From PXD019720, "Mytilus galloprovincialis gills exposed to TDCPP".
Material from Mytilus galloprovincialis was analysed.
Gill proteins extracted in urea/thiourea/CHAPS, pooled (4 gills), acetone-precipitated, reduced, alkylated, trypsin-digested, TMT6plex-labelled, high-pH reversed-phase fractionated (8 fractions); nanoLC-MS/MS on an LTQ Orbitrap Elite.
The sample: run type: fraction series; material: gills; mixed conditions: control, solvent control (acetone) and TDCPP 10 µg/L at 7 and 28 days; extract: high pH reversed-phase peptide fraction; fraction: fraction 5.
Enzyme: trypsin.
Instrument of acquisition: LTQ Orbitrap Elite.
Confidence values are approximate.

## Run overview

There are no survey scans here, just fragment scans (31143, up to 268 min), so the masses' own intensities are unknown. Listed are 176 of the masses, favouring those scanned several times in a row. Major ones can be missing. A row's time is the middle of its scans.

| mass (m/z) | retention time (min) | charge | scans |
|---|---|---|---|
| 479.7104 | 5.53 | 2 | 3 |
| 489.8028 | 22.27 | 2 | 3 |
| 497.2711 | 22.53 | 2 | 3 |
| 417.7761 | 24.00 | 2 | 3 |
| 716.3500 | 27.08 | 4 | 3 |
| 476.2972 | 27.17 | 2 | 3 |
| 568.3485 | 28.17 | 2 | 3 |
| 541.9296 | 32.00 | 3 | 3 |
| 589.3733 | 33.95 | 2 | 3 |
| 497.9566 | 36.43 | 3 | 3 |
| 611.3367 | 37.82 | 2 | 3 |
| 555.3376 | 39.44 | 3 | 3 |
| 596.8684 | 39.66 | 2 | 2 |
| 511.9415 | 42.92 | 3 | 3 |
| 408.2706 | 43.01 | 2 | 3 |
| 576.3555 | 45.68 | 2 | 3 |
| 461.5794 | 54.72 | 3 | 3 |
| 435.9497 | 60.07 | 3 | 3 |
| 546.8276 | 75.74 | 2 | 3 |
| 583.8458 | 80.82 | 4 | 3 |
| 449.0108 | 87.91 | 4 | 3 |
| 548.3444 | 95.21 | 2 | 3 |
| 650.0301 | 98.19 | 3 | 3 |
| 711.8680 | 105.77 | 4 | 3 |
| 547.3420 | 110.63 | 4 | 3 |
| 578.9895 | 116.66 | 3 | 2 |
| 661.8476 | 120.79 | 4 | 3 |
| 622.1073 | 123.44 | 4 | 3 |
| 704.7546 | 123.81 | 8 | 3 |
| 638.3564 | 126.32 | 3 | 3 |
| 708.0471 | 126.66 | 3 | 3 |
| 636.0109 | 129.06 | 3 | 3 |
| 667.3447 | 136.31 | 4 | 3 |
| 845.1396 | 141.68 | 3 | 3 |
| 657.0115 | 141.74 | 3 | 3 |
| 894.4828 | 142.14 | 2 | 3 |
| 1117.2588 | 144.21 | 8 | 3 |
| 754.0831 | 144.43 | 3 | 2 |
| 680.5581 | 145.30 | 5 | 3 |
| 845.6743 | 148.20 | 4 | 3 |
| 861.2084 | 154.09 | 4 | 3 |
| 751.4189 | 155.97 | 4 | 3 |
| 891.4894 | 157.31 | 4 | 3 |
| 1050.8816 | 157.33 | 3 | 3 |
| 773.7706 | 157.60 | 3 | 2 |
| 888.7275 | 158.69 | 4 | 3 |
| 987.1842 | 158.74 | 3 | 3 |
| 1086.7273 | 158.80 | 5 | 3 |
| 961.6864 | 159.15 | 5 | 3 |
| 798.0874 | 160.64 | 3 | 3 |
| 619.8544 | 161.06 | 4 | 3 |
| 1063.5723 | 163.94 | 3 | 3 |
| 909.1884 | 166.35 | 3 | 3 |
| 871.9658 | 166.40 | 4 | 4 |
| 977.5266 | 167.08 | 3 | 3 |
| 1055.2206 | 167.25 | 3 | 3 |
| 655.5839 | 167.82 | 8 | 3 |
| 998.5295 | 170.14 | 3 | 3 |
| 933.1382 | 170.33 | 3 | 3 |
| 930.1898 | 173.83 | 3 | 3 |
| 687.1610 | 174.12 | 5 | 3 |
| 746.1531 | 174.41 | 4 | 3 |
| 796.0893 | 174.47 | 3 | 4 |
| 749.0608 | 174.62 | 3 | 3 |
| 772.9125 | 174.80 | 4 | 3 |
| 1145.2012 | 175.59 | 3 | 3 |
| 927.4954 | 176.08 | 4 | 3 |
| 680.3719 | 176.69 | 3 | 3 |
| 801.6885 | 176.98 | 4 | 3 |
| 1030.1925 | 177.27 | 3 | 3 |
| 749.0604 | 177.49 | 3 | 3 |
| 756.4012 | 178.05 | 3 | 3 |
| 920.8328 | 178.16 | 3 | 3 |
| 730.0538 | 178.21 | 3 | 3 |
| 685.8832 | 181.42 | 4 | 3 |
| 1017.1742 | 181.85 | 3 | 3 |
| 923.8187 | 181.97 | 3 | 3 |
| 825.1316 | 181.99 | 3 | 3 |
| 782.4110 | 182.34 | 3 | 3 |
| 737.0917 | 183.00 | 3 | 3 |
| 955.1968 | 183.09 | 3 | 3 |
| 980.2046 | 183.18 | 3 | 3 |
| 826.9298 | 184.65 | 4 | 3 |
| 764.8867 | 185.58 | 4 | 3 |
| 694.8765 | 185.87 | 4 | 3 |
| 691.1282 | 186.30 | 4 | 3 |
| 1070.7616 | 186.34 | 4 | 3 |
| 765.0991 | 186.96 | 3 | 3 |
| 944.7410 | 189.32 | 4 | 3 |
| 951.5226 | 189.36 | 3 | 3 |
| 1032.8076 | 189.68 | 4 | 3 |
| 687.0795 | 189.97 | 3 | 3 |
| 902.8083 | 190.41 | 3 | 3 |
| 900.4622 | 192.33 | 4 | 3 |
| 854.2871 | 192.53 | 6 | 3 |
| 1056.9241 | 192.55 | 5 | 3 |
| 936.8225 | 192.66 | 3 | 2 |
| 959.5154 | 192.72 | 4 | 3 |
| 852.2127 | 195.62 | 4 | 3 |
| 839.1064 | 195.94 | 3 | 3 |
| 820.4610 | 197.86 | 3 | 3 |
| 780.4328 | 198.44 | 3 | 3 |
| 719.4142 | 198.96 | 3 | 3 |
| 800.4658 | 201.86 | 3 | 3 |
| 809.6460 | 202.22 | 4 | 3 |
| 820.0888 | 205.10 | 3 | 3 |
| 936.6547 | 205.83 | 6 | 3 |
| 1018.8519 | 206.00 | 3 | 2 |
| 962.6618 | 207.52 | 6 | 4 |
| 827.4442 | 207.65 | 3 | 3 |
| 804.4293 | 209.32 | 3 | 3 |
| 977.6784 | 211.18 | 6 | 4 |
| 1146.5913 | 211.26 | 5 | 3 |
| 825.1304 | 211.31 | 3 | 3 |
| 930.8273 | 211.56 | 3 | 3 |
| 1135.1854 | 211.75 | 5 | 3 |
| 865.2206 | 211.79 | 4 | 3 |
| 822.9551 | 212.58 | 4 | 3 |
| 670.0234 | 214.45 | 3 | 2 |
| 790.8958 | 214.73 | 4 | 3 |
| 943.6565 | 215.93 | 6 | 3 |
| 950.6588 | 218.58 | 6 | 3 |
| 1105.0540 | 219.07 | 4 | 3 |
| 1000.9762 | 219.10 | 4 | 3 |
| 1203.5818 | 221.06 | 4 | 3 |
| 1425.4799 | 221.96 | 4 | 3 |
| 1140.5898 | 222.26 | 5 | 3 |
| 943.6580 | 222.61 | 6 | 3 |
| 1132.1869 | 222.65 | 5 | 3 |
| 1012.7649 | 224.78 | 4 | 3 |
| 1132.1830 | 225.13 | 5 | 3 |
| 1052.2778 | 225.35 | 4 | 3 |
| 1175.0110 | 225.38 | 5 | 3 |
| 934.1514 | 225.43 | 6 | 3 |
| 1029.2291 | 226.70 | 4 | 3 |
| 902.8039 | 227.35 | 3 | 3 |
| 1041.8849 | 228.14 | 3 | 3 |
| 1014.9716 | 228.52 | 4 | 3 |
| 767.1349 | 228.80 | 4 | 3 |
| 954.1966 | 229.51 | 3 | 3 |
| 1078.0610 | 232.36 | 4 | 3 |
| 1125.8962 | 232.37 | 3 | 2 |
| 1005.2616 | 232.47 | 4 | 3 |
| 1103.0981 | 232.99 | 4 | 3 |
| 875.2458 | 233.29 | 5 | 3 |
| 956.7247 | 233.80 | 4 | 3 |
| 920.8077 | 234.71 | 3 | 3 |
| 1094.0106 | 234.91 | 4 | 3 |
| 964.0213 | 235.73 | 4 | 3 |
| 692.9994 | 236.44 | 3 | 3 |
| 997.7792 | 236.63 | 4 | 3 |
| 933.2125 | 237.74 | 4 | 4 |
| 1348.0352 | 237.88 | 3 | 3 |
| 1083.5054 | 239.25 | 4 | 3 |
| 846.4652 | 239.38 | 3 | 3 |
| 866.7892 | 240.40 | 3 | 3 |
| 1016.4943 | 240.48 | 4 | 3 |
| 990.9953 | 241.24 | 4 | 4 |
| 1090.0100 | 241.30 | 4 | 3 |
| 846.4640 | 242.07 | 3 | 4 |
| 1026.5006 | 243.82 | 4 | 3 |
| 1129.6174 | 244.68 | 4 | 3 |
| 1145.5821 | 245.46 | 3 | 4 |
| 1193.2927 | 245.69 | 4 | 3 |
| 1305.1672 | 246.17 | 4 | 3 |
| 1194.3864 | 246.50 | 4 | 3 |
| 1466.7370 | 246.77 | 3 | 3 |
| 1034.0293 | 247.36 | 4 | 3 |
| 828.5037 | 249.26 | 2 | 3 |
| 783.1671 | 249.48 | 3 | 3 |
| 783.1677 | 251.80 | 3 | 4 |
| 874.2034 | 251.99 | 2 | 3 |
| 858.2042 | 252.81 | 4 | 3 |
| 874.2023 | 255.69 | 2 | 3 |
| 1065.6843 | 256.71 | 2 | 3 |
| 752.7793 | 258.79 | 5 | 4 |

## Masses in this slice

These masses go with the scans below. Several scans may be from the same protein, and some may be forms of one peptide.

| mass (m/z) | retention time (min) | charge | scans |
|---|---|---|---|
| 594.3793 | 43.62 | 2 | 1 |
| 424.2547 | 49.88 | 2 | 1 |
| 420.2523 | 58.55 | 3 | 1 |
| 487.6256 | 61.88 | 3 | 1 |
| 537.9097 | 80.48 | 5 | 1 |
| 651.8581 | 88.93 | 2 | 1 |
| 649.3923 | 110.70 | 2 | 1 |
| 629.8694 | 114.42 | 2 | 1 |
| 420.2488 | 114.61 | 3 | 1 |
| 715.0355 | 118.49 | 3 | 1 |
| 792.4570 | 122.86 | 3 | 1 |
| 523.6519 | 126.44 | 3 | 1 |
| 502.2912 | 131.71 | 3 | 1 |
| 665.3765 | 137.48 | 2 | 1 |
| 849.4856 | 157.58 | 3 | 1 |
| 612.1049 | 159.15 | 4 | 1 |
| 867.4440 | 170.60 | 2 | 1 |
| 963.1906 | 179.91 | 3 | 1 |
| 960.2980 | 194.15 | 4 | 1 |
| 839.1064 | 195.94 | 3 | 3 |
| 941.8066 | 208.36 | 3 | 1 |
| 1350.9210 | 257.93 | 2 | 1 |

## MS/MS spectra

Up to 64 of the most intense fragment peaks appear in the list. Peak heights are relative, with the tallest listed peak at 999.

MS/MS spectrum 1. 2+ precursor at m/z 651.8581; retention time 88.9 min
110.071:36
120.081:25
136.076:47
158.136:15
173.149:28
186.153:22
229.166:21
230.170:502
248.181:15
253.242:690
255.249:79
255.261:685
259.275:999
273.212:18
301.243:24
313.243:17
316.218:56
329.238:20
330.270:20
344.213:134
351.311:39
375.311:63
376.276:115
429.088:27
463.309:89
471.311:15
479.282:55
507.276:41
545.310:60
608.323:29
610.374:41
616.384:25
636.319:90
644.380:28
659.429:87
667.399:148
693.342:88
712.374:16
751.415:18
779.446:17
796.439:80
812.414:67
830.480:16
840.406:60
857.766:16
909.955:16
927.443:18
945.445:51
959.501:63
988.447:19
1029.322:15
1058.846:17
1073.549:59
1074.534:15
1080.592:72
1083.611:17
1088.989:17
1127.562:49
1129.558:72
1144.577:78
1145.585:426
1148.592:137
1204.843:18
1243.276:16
ID: [TMT6plex]-NYEGFSK[TMT6plex]
Estimated confidence: very strong, 99%
Runners-up: -
Source protein: EF-hand domain-containing family member C2 (MGAL_10B086786, A0A8B6FB46)
Annotated peaks:
tag ion	230.170
y4	667.399
b1	344.213
y1	376.276
b3	636.319
y2	463.309
b4	693.342
y5	796.439
a5	812.414
y6	959.501
b5	840.406
a1	316.218
a2	479.282
immonium Y	136.076
y3	610.374
b2	507.276
a3	608.323
immonium F	120.081
b6	927.443

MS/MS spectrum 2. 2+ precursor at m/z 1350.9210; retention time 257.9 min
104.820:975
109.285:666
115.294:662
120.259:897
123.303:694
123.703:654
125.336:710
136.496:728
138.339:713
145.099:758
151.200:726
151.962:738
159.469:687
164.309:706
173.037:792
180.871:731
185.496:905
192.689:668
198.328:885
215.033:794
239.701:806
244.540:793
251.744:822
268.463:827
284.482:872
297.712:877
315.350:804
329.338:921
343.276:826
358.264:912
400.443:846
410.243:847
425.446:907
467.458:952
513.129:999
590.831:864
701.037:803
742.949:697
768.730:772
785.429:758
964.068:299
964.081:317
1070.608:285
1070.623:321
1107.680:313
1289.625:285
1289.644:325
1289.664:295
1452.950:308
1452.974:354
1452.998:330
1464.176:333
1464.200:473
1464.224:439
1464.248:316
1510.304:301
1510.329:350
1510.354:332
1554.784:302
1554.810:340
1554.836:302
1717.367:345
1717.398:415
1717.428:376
ID: unassigned

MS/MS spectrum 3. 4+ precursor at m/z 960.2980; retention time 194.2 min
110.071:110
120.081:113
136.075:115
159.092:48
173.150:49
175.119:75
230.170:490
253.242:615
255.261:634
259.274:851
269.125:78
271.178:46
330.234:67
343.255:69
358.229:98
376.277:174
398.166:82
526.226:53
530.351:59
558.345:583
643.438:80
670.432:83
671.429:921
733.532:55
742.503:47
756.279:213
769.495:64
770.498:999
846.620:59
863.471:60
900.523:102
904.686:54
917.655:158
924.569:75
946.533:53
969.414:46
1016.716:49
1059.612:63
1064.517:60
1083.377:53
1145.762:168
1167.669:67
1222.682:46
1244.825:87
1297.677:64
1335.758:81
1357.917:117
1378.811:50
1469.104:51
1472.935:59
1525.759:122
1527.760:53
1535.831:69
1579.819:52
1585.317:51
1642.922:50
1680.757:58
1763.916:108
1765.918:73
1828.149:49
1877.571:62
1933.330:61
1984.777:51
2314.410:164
ID: [TMT6plex]-QSLIVPGNEQDDPDDGVK[TMT6plex]DLVEVALK[TMT6plex]K[TMT6plex]
Estimated confidence: very strong, 99%
Runners-up: -
Source protein: EF-hand domain-containing protein (MGAL_10B062388, A0A8B6FT81)
Annotated peaks:
b5	770.498
b4	671.429
b3	558.345
tag ion	230.170
y1	376.277
y6	1145.762
y4	917.655
b12	1525.759
y8	1357.917
b1	358.229
y7	1244.825
int(PGNE)	398.166
a4	643.438
int(PGN)	269.125
b7	924.569
a1	330.234
b9	1167.669
b20^2	1297.677
y9	1472.935
a3	530.351
y3	846.620
y2	733.532
int(PGNEQ)	526.226
y5	1016.716
a5	742.503

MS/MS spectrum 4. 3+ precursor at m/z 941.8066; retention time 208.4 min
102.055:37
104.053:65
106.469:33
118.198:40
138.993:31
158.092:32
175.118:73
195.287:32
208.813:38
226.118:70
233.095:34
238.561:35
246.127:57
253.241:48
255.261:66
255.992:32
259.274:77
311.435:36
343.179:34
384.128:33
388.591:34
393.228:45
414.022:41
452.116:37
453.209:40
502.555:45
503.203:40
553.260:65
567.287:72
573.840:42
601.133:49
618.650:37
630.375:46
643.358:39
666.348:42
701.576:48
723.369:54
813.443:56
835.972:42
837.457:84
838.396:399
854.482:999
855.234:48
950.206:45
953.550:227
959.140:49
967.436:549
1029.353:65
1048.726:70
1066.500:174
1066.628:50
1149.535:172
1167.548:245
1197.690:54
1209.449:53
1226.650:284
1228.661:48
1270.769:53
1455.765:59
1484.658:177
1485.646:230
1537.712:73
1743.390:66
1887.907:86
ID: [TMT6plex]-YC[Carbamidomethyl]LGDEVTMADLC[Carbamidomethyl]LVPQVGNAIR
Estimated confidence: very strong, 99%
Runners-up: -
Source protein: Maleylacetoacetate isomerase (MGAL_10B032754, A0A8B6HT34)
Annotated peaks:
y8	854.482
b6	967.436
b5	838.396
y11	1226.650
b8	1167.548
y9	953.550
b11	1484.658
b7	1066.500
b8-H2O	1149.535
y8-NH3	837.457
y1	175.118
int(PQVGNA)	567.287
int(PQ)	226.118
b2	553.260
immonium M	104.053
b4	723.369
y10	1066.628
b1	393.228
b3	666.348
immonium E	102.055
int(TM)	233.095
y1-NH3	158.092

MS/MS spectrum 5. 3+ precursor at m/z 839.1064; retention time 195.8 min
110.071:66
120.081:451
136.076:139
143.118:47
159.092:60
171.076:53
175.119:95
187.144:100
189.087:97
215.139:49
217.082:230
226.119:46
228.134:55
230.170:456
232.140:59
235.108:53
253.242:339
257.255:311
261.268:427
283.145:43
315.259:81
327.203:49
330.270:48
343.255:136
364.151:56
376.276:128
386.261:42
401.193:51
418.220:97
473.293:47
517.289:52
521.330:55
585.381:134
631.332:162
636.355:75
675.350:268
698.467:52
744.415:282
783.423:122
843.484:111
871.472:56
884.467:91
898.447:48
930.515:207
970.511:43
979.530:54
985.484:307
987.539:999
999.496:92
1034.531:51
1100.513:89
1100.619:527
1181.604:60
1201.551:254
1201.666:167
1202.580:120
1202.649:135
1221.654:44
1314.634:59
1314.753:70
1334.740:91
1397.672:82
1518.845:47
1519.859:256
ID: TDFYK[TMT6plex]DSDLTLGSVLNVWGR
Estimated confidence: very strong, 99%
Runners-up: -
Source protein: EF-hand domain-containing family member C2 (MGAL_10B086786, A0A8B6FB46)
Annotated peaks:
y9	987.539
y10	1100.619
tag ion	230.170
immonium F	120.081
y6	744.415
int(K[TMT6plex]DSD)	675.350
b8	1201.551
b2	217.082
y8	930.515
y11	1201.666
y5	631.332
immonium Y	136.076
int(DFYK[TMT6plex])	783.423
y7	843.484
int(LT-CO)	187.144
y3	418.220
a2	189.087
y1	175.119
b6	999.496
b5	884.467
b10-H2O	1397.672
int(YK[TMT6plex]D)	636.355
y12	1314.753
immonium W	159.092
b9	1314.634
y2	232.140
b3	364.151
int(LN)	228.134
int(YK[TMT6plex])	521.330
y4	517.289
y3-NH3	401.193
int(LT)	215.139
int(VLN)	327.203
int(K[TMT6plex]D)	473.293
y9-NH3	970.511

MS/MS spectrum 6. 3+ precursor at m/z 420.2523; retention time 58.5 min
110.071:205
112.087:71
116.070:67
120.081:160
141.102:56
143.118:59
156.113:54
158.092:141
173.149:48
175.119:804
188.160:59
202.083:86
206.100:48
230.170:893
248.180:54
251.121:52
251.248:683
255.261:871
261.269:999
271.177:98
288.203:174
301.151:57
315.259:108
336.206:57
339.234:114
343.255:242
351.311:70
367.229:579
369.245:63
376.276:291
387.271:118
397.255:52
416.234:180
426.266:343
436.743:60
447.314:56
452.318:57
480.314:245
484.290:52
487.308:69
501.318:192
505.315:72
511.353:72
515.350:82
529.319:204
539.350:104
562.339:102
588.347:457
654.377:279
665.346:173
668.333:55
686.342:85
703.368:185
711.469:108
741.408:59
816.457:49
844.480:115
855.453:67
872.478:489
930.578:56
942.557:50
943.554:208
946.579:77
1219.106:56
ID: [TMT6plex]-RGLDSNVLR
Estimated confidence: very strong, 99%
Runners-up: -
Source protein: EF-hand domain-containing family member C2 (MGAL_10B086786, A0A8B6FB46)
Annotated peaks:
tag ion	230.170
y1	175.119
b6	872.478
y5	588.347
b2-NH3	426.266
b4-NH3	654.377
y4	501.318
y6	703.368
y2	288.203
y1-NH3	158.092
y3	387.271
a6	844.480
b3-NH3	539.350
y2-NH3	271.177
y6-NH3	686.342
immonium R-NH3	112.087
b6-NH3	855.453
b6^2	436.743
b5-NH3	741.408
b4^2	336.206
int(SNV)	301.151
y4-NH3	484.290
y7	816.457

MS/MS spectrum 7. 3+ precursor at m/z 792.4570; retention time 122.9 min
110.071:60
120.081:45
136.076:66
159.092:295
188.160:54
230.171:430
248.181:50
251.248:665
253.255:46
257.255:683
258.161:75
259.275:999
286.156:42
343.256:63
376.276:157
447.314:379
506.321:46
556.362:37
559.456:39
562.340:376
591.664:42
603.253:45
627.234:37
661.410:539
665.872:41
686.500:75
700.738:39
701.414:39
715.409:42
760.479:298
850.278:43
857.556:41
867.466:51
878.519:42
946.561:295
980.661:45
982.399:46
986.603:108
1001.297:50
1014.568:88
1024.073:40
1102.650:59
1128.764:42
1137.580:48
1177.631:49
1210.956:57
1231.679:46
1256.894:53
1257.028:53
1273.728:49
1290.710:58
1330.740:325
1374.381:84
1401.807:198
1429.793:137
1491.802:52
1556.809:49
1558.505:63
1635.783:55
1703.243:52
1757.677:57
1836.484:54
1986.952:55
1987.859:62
ID: [TMT6plex]-VK[TMT6plex]ANDGTEGVWVVDAK[TMT6plex]
Estimated confidence: very strong, 99%
Runners-up: -
Source protein: Sterol carrier protein 2 (MGAL_10B089767, A0A8B6FV39)
Annotated peaks:
y4	661.410
tag ion	230.171
y2	447.314
y3	562.340
b9	1330.740
y5	760.479
y6	946.561
immonium W	159.092
a10	1401.807
y1	376.276
b10	1429.793
b5	986.603
b2	686.500
y8	1102.650
b8	1273.728
y9	1231.679
b10^2	715.409
b9^2	665.872
y15^2	1024.073

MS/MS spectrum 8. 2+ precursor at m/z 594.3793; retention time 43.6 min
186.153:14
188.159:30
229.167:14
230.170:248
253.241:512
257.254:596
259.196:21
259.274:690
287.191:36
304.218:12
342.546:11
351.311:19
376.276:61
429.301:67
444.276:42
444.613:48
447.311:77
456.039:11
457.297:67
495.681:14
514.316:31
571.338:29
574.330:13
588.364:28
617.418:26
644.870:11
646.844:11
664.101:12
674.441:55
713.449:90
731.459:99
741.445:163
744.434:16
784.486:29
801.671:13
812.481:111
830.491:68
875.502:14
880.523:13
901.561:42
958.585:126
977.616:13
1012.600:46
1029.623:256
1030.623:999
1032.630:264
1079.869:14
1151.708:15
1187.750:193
ID: no confident match

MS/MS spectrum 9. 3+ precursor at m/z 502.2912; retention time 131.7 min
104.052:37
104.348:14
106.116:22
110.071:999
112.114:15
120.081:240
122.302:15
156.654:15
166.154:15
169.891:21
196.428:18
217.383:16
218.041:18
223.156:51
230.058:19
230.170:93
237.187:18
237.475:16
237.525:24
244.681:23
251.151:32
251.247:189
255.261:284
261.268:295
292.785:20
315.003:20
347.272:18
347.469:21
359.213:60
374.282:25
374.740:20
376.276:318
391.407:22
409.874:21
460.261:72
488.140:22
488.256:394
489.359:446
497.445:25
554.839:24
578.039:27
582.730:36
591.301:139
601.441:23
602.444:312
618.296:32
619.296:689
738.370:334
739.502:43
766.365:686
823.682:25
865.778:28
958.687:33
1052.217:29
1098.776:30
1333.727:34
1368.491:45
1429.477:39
ID: [TMT6plex]-EEMFHLLK[TMT6plex]
Estimated confidence: very strong, 99%
Runners-up: -
Source protein: EF-hand domain-containing protein (MGAL_10B062388, A0A8B6FT81)
Annotated peaks:
immonium H	110.071
b3	619.296
b4	766.365
y2	489.359
b2	488.256
a4	738.370
y1	376.276
y3	602.444
immonium F	120.081
a3	591.301
tag ion	230.170
a2	460.261
b1	359.213
int(HL-CO)	223.156
y4	739.502
immonium M	104.052
int(HL)	251.151

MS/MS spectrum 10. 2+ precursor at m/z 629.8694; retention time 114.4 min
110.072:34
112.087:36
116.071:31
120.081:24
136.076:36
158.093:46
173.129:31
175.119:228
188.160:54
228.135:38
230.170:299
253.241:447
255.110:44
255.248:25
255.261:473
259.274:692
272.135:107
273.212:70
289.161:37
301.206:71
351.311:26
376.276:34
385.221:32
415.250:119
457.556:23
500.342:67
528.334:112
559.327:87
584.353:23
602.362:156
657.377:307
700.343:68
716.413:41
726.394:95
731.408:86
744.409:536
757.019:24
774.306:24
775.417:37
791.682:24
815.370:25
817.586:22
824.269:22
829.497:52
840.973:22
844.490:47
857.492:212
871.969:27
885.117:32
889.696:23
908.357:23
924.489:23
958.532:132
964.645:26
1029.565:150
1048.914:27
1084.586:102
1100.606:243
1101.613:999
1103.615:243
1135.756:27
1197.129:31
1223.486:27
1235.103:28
ID: [TMT6plex]-ANIESIINR
Estimated confidence: very strong, 99%
Runners-up: -
Source protein: EF-hand domain-containing family member C2 (MGAL_10B086786, A0A8B6FB46)
Annotated peaks:
b5	744.409
b4	657.377
tag ion	230.170
y1	175.119
b6	857.492
y5	602.362
y8	958.532
b2	415.250
b3	528.334
y2-NH3	272.135
b5-H2O	726.394
y6	731.408
b1	301.206
a1	273.212
a3	500.342
a6	829.497
y7	844.490
y1-NH3	158.093
a5	716.413
y2	289.161
immonium R-NH3	112.087
y3-NH3	385.221
y5-H2O	584.353

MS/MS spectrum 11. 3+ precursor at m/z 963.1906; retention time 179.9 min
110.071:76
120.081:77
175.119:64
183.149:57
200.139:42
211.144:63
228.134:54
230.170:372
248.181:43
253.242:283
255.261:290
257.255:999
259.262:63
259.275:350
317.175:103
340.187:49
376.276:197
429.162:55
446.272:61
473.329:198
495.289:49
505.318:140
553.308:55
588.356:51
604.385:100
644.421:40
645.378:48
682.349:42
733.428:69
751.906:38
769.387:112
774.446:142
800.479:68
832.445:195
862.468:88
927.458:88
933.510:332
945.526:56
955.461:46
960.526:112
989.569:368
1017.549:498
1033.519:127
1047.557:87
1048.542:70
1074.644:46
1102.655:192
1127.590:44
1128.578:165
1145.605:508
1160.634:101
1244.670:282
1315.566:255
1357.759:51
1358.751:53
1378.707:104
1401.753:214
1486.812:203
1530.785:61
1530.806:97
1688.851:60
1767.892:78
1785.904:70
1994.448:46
ID: [TMT6plex]-AK[TMT6plex]DTDLPSDELVQGWTNIALSR
Estimated confidence: moderate, 75%
Runners-up: something unlisted - very weak, 25%
Annotated peaks:
y10	1145.605
y9	1017.549
tag ion	230.170
b5	989.569
y11	1244.670
b9	1401.753
y13	1486.812
b6	1102.655
y10-NH3	1128.578
y7	774.446
y8	960.526
b10	1530.806
y16-H2O	1767.892
y16	1785.904
y1	175.119
y4	446.272
y15	1688.851
int(PSDE)	429.162
y12 13C	1358.751
y12	1357.759
b5^2	495.289
y10-H2O	1127.590

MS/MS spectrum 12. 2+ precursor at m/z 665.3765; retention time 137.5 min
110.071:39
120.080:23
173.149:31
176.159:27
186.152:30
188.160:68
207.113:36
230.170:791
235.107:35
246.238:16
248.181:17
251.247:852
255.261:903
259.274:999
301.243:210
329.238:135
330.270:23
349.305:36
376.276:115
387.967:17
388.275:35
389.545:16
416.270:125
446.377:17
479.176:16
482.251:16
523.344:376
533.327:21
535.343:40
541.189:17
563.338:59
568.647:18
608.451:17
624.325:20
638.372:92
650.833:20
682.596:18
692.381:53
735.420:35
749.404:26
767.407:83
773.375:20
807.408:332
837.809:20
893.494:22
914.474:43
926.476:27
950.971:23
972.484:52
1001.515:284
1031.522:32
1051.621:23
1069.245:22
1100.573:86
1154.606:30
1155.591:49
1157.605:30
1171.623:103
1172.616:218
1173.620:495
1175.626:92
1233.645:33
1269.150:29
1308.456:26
ID: [TMT6plex]-VSFEDFK[TMT6plex]
Estimated confidence: very strong, 99%
Runners-up: -
Source protein: EF-hand domain-containing protein (MGAL_10B062388, A0A8B6FT81)
Annotated peaks:
tag ion	230.170
y2	523.344
b5	807.408
y6	1001.515
a1	301.243
b1	329.238
b2	416.270
y1	376.276
y3	638.372
y4	767.407
b3	563.338
b4	692.381
y5	914.474
a3	535.343
a2	388.275
y4-H2O	749.404
immonium F	120.080
int(SFED)	479.176

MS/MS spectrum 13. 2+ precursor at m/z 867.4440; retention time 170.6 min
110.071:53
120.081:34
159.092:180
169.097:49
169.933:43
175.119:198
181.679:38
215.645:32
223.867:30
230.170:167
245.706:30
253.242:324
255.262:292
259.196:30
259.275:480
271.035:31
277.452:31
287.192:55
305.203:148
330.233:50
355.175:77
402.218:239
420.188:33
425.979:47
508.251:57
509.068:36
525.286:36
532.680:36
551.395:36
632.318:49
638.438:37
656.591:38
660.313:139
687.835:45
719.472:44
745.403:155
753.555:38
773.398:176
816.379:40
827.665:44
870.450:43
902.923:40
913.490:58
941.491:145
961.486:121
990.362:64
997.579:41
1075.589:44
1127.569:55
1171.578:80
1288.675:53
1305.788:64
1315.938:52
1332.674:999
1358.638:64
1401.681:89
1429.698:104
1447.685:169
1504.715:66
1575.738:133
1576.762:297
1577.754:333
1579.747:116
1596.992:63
ID: [TMT6plex]-GN[Deamidated]GSNLPAWVAFDR
Estimated confidence: very strong, 99%
Runners-up: -
Source protein: EF-hand domain-containing family member C2 (MGAL_10B086786, A0A8B6FB46)
Annotated peaks:
y12	1332.674
b2	402.218
y1	175.119
immonium W	159.092
b6	773.398
y13	1447.685
tag ion	230.170
a6	745.403
b8	941.491
b5	660.313
y8	961.486
y13-H2O	1429.698
y10-NH3	1171.578
int(PAW)	355.175
a8	913.490
y4	508.251
b9	1127.569
b1	287.192
int(PA)	169.097
a5	632.318
b7	870.450
immonium F	120.081
y3-NH3	420.188
a1	259.196

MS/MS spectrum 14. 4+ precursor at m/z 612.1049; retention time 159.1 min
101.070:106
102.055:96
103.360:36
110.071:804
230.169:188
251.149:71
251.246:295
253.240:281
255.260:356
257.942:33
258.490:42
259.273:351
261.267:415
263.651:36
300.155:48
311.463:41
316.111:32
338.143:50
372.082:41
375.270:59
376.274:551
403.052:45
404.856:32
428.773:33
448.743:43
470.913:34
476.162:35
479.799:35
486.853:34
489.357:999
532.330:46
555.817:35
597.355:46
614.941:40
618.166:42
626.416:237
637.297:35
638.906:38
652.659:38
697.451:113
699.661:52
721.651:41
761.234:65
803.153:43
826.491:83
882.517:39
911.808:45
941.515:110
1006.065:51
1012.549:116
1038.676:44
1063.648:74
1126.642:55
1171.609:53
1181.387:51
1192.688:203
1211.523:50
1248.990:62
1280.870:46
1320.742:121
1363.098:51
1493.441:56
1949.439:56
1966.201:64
ID: [TMT6plex]-K[TMT6plex]ESFLEQIADEAHLK[TMT6plex]
Estimated confidence: very strong, 99%
Runners-up: -
Source protein: EF-hand domain-containing protein (MGAL_10B062388, A0A8B6FT81)
Annotated peaks:
y2	489.357
immonium H	110.071
y1	376.274
y3	626.416
b6	1192.688
tag ion	230.169
b7	1320.742
y7	1012.549
y4	697.451
y6	941.515
immonium Q	101.070
immonium E	102.055
y5	826.491
b5	1063.648
int(HL)	251.149
int(EAH)	338.143
int(IAD)	300.155
b5^2	532.330
int(ADE)	316.111

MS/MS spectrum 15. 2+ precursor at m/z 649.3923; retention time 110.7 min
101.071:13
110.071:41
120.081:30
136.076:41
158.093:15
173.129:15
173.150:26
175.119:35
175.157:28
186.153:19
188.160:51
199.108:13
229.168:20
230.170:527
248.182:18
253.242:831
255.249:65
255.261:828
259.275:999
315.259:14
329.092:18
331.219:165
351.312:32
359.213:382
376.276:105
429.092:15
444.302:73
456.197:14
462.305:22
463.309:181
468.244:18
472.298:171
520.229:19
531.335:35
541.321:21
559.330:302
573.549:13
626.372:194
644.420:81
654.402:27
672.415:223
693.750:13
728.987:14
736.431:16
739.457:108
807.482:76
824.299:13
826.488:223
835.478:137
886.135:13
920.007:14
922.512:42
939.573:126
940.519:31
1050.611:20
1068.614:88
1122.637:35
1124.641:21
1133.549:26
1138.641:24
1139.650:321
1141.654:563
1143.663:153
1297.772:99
ID: [TMT6plex]-EISLYSK[TMT6plex]
Estimated confidence: very strong, 98%
Runners-up: -
Source protein: EF-hand domain-containing family member C2 (MGAL_10B086786, A0A8B6FB46)
Annotated peaks:
tag ion	230.170
b1	359.213
b3	559.330
b4	672.415
y5	826.488
y3	626.372
y2	463.309
b2	472.298
a1	331.219
b5	835.478
y6	939.573
y4	739.457
y1	376.276
p	1297.772
a4	644.420
a5	807.482
a2	444.302
b6	922.512
immonium Y	136.076
a3	531.335
b4-H2O	654.402
b3-H2O	541.321

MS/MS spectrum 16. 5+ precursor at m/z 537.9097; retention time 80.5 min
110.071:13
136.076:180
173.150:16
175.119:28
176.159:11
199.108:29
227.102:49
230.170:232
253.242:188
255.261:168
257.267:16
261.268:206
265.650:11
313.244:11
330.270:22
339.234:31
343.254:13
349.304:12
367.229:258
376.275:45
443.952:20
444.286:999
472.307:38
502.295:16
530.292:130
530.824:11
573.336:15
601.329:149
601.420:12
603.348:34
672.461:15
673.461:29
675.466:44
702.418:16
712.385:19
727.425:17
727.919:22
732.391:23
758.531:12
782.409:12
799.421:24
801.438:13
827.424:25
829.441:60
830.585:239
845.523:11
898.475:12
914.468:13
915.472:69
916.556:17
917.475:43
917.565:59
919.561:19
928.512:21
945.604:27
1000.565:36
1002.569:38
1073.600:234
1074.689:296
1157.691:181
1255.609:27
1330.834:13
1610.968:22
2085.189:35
ID: [TMT6plex]-HYAPEMNK[TMT6plex]VPDDPK[TMT6plex]K[TMT6plex]
Estimated confidence: very strong, 99%
Runners-up: -
Source protein: Uncharacterized protein (MGAL_10B055727, A0A8B6DMB9)
Annotated peaks:
b1	367.229
y3	830.585
tag ion	230.170
y6	1157.691
immonium Y	136.076
b3	601.329
b2	530.292
int(PEMNK[TMT6plex])	829.441
y1	376.275
y12	2085.189
int(MNK[TMT6plex])	603.348
a1	339.234
y4	945.604
b5	827.424
int(EMNK[TMT6plex])	732.391
int(PEMNK[TMT6plex]V)	928.512
int(MNK[TMT6plex]V)	702.418
a2	502.295
a3	573.336
immonium H	110.071
y5^2	530.824
b2^2	265.650

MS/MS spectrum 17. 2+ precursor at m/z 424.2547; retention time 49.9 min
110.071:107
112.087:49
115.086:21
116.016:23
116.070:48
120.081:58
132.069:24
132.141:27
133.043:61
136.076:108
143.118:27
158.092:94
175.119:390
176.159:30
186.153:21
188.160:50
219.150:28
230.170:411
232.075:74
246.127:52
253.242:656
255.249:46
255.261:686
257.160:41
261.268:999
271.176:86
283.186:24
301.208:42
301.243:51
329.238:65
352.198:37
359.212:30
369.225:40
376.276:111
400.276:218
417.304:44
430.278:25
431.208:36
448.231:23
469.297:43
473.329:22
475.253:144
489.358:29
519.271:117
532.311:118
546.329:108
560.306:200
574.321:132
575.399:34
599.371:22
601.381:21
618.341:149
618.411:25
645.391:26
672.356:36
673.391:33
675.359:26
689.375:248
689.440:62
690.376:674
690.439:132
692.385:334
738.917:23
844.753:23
ID: no reliable match

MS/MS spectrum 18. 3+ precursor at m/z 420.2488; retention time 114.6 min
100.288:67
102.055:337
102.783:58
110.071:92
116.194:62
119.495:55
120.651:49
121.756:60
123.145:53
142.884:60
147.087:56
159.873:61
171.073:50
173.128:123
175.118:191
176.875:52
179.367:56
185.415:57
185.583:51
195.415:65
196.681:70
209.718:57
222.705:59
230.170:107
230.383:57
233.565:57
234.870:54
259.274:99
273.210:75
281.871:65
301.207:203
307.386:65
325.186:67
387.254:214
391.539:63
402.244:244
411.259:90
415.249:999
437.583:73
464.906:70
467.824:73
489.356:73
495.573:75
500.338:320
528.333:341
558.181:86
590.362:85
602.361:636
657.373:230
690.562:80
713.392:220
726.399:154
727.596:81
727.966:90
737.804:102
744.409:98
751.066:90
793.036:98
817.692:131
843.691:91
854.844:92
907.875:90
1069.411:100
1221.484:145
Same neutral mass as scan 10, in a different charge state and at about the same time. Recurring here: scan 10's b1, b2, b3, b4, b5, y1 and y5.
ID: [TMT6plex]-ANIESIINR
Estimated confidence: very strong, 99%
Runners-up: -
Source protein: EF-hand domain-containing family member C2 (MGAL_10B086786, A0A8B6FB46)
Annotated peaks:
b2	415.249
y5	602.361
b3	528.333
immonium E	102.055
a3	500.338
y3	402.244
b4	657.373
y6-H2O	713.392
a2	387.254
b1	301.207
y1	175.118
b5-H2O	726.399
tag ion	230.170
b5	744.409
a1	273.210

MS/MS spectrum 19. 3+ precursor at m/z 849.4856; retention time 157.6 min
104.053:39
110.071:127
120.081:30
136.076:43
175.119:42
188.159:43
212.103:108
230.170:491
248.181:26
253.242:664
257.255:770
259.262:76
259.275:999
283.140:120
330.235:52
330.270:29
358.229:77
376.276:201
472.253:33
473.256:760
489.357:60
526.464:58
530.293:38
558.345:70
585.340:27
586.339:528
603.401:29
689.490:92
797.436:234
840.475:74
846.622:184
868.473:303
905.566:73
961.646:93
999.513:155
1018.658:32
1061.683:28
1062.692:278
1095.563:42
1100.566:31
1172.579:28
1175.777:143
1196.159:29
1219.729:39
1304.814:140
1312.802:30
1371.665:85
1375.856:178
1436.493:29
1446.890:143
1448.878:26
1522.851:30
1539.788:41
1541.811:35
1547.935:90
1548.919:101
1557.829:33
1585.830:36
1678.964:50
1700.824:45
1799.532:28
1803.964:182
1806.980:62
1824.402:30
ID: [TMT6plex]-QDLPNAMTAAEITDK[TMT6plex]LK[TMT6plex]
Estimated confidence: very strong, 99%
Runners-up: -
Source protein: ADP-ribosylation factor 1 (MGAL_10B027384, A0A8B6D0Q7)
Annotated peaks:
b2	473.256
b3	586.339
tag ion	230.170
b6	868.473
y5	1062.692
b5	797.436
y1	376.276
y3	846.622
y8	1375.856
b7	999.513
y6	1175.777
y9	1446.890
y7	1304.814
int(PNA)	283.140
int(PN)	212.103
y4	961.646
y10	1547.935
b1	358.229
a6	840.475
a3	558.345
y2	489.357
a1	330.235
b14	1700.824
immonium M	104.053
b8	1100.566

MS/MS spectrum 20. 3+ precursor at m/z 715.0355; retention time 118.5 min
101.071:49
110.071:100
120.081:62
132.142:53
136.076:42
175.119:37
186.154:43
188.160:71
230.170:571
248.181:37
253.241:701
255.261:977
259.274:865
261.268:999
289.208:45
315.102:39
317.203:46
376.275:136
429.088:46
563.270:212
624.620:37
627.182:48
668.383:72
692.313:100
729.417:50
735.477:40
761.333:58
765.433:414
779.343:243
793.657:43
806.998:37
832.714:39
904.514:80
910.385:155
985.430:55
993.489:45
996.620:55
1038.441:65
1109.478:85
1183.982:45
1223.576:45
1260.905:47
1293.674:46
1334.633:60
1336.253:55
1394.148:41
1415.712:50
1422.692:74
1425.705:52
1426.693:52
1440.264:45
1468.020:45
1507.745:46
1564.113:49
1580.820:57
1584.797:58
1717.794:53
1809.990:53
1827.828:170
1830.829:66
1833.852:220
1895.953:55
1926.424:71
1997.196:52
ID: [TMT6plex]-SMDESMQALRPYEK[TMT6plex]
Estimated confidence: very strong, 99%
Runners-up: -
Source protein: EF-hand domain-containing family member C2 (MGAL_10B086786, A0A8B6FB46)
Annotated peaks:
tag ion	230.170
y4	765.433
b5	779.343
b3	563.270
b6	910.385
y1	376.275
b4	692.313
b8	1109.478
y5-NH3	904.514
y3	668.383
b7	1038.441
b5-H2O	761.333
y11	1580.820
immonium Q	101.071
b1	317.203
a1	289.208
immonium Y	136.076

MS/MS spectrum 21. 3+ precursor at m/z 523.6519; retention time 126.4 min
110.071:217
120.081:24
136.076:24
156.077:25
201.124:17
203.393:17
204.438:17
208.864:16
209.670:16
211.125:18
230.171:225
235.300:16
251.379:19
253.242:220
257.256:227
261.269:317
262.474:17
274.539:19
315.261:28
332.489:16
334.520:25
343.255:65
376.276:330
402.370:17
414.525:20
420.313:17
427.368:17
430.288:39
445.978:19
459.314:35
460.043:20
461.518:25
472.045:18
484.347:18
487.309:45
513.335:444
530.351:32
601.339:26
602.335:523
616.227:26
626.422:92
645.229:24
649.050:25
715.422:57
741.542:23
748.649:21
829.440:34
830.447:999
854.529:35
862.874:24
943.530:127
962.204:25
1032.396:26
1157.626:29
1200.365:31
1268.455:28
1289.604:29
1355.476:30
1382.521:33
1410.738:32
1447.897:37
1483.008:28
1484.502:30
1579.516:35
ID: [TMT6plex]-LSGDIDLIHK[TMT6plex]
Estimated confidence: very strong, 99%
Runners-up: -
Source protein: Huntingtin interacting protein 1 (MGAL_10B016943, A0A8B6DSU3)
Annotated peaks:
b6	830.447
b4	602.335
y2	513.335
y1	376.276
tag ion	230.171
immonium H	110.071
b7	943.530
y3	626.422
b1	343.255
b5	715.422
b3	487.309
b2	430.288
y5	854.529
a3	459.314
a1	315.261

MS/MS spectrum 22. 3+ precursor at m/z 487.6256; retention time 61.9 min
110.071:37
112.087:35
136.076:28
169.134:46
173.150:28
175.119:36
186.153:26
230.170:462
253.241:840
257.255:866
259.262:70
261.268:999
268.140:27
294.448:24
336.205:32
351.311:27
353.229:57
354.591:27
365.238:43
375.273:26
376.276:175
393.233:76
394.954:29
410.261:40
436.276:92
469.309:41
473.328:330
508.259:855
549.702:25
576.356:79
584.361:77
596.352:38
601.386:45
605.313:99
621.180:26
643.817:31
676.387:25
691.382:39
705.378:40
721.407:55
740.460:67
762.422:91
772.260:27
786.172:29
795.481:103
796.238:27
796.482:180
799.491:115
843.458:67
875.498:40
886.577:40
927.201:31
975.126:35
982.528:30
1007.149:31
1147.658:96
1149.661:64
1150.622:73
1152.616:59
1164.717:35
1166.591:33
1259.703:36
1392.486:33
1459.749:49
ID: [TMT6plex]-YDPVRQPK[TMT6plex]
Estimated confidence: strong, 90%
Runners-up: -
Source protein: ADP-ribosylation factor 1 (MGAL_10B027384, A0A8B6D0Q7)
Annotated peaks:
b2	508.259
tag ion	230.170
y2	473.328
y1	376.276
b3	605.313
y3-NH3	584.361
b1	393.233
y4-NH3	740.460
b5-NH3	843.458
int(PVR)	353.229
y3	601.386
a1	365.238
immonium R-NH3	112.087
immonium Y	136.076

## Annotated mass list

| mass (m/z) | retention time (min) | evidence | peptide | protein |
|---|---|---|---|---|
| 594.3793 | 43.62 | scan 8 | unlabelled | - |
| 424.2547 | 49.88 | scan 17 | unlabelled | - |
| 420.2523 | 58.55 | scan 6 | [TMT6plex]-RGLDSNVLR | EF-hand domain-containing family member C2 (A0A8B6FB46) |
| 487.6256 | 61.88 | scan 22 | [TMT6plex]-YDPVRQPK[TMT6plex] | ADP-ribosylation factor 1 (A0A8B6D0Q7) |
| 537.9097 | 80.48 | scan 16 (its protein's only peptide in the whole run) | [TMT6plex]-HYAPEMNK[TMT6plex]VPDDPK[TMT6plex]K[TMT6plex] | Uncharacterized protein (A0A8B6DMB9) (rests on one peptide) |
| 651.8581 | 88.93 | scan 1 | [TMT6plex]-NYEGFSK[TMT6plex] | EF-hand domain-containing family member C2 (A0A8B6FB46) |
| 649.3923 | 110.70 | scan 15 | [TMT6plex]-EISLYSK[TMT6plex] | EF-hand domain-containing family member C2 (A0A8B6FB46) |
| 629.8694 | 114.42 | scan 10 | [TMT6plex]-ANIESIINR | EF-hand domain-containing family member C2 (A0A8B6FB46) |
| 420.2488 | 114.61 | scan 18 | [TMT6plex]-ANIESIINR | EF-hand domain-containing family member C2 (A0A8B6FB46) |
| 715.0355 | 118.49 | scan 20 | [TMT6plex]-SMDESMQALRPYEK[TMT6plex] | EF-hand domain-containing family member C2 (A0A8B6FB46) |
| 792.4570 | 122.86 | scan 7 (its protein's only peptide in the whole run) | [TMT6plex]-VK[TMT6plex]ANDGTEGVWVVDAK[TMT6plex] | Sterol carrier protein 2 (A0A8B6FV39) (rests on one peptide) |
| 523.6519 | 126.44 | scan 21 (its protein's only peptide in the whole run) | [TMT6plex]-LSGDIDLIHK[TMT6plex] | Huntingtin interacting protein 1 (A0A8B6DSU3) (rests on one peptide) |
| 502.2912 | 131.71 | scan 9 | [TMT6plex]-EEMFHLLK[TMT6plex] | EF-hand domain-containing protein (A0A8B6FT81) |
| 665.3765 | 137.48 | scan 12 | [TMT6plex]-VSFEDFK[TMT6plex] | EF-hand domain-containing protein (A0A8B6FT81) |
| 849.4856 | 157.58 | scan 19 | [TMT6plex]-QDLPNAMTAAEITDK[TMT6plex]LK[TMT6plex] | ADP-ribosylation factor 1 (A0A8B6D0Q7) |
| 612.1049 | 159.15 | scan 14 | [TMT6plex]-K[TMT6plex]ESFLEQIADEAHLK[TMT6plex] | EF-hand domain-containing protein (A0A8B6FT81) |
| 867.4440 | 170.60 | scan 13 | [TMT6plex]-GN[Deamidated]GSNLPAWVAFDR | EF-hand domain-containing family member C2 (A0A8B6FB46) |
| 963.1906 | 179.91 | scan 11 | [TMT6plex]-AK[TMT6plex]DTDLPSDELVQGWTNIALSR (uncertain) | - |
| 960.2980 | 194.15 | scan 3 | [TMT6plex]-QSLIVPGNEQDDPDDGVK[TMT6plex]DLVEVALK[TMT6plex]K[TMT6plex] | EF-hand domain-containing protein (A0A8B6FT81) |
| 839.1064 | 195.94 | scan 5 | TDFYK[TMT6plex]DSDLTLGSVLNVWGR | EF-hand domain-containing family member C2 (A0A8B6FB46) |
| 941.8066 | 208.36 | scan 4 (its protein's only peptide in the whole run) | [TMT6plex]-YC[Carbamidomethyl]LGDEVTMADLC[Carbamidomethyl]LVPQVGNAIR | Maleylacetoacetate isomerase (A0A8B6HT34) (rests on one peptide) |
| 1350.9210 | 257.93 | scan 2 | unlabelled | - |

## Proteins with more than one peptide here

- Scans 1, 5, 6, 10, 13, 15, 18 and 20: 7 peptides of EF-hand domain-containing family member C2 (MGAL_10B086786, A0A8B6FB46). These scans cover residues 75-88, 169-175, 214-227, 339-358, 436-444, 552-560 and 641-647 of its 757 residues.
- Scans 3, 9, 12 and 14: 4 peptides of EF-hand domain-containing protein (MGAL_10B062388, A0A8B6FT81). These scans cover residues 125-159, 168-174 and 197-211 of its 212 residues.
- Scans 19 and 22: 2 peptides of ADP-ribosylation factor 1 (MGAL_10B027384, A0A8B6D0Q7). These scans cover residues 42-49 and 227-243 of its 279 residues.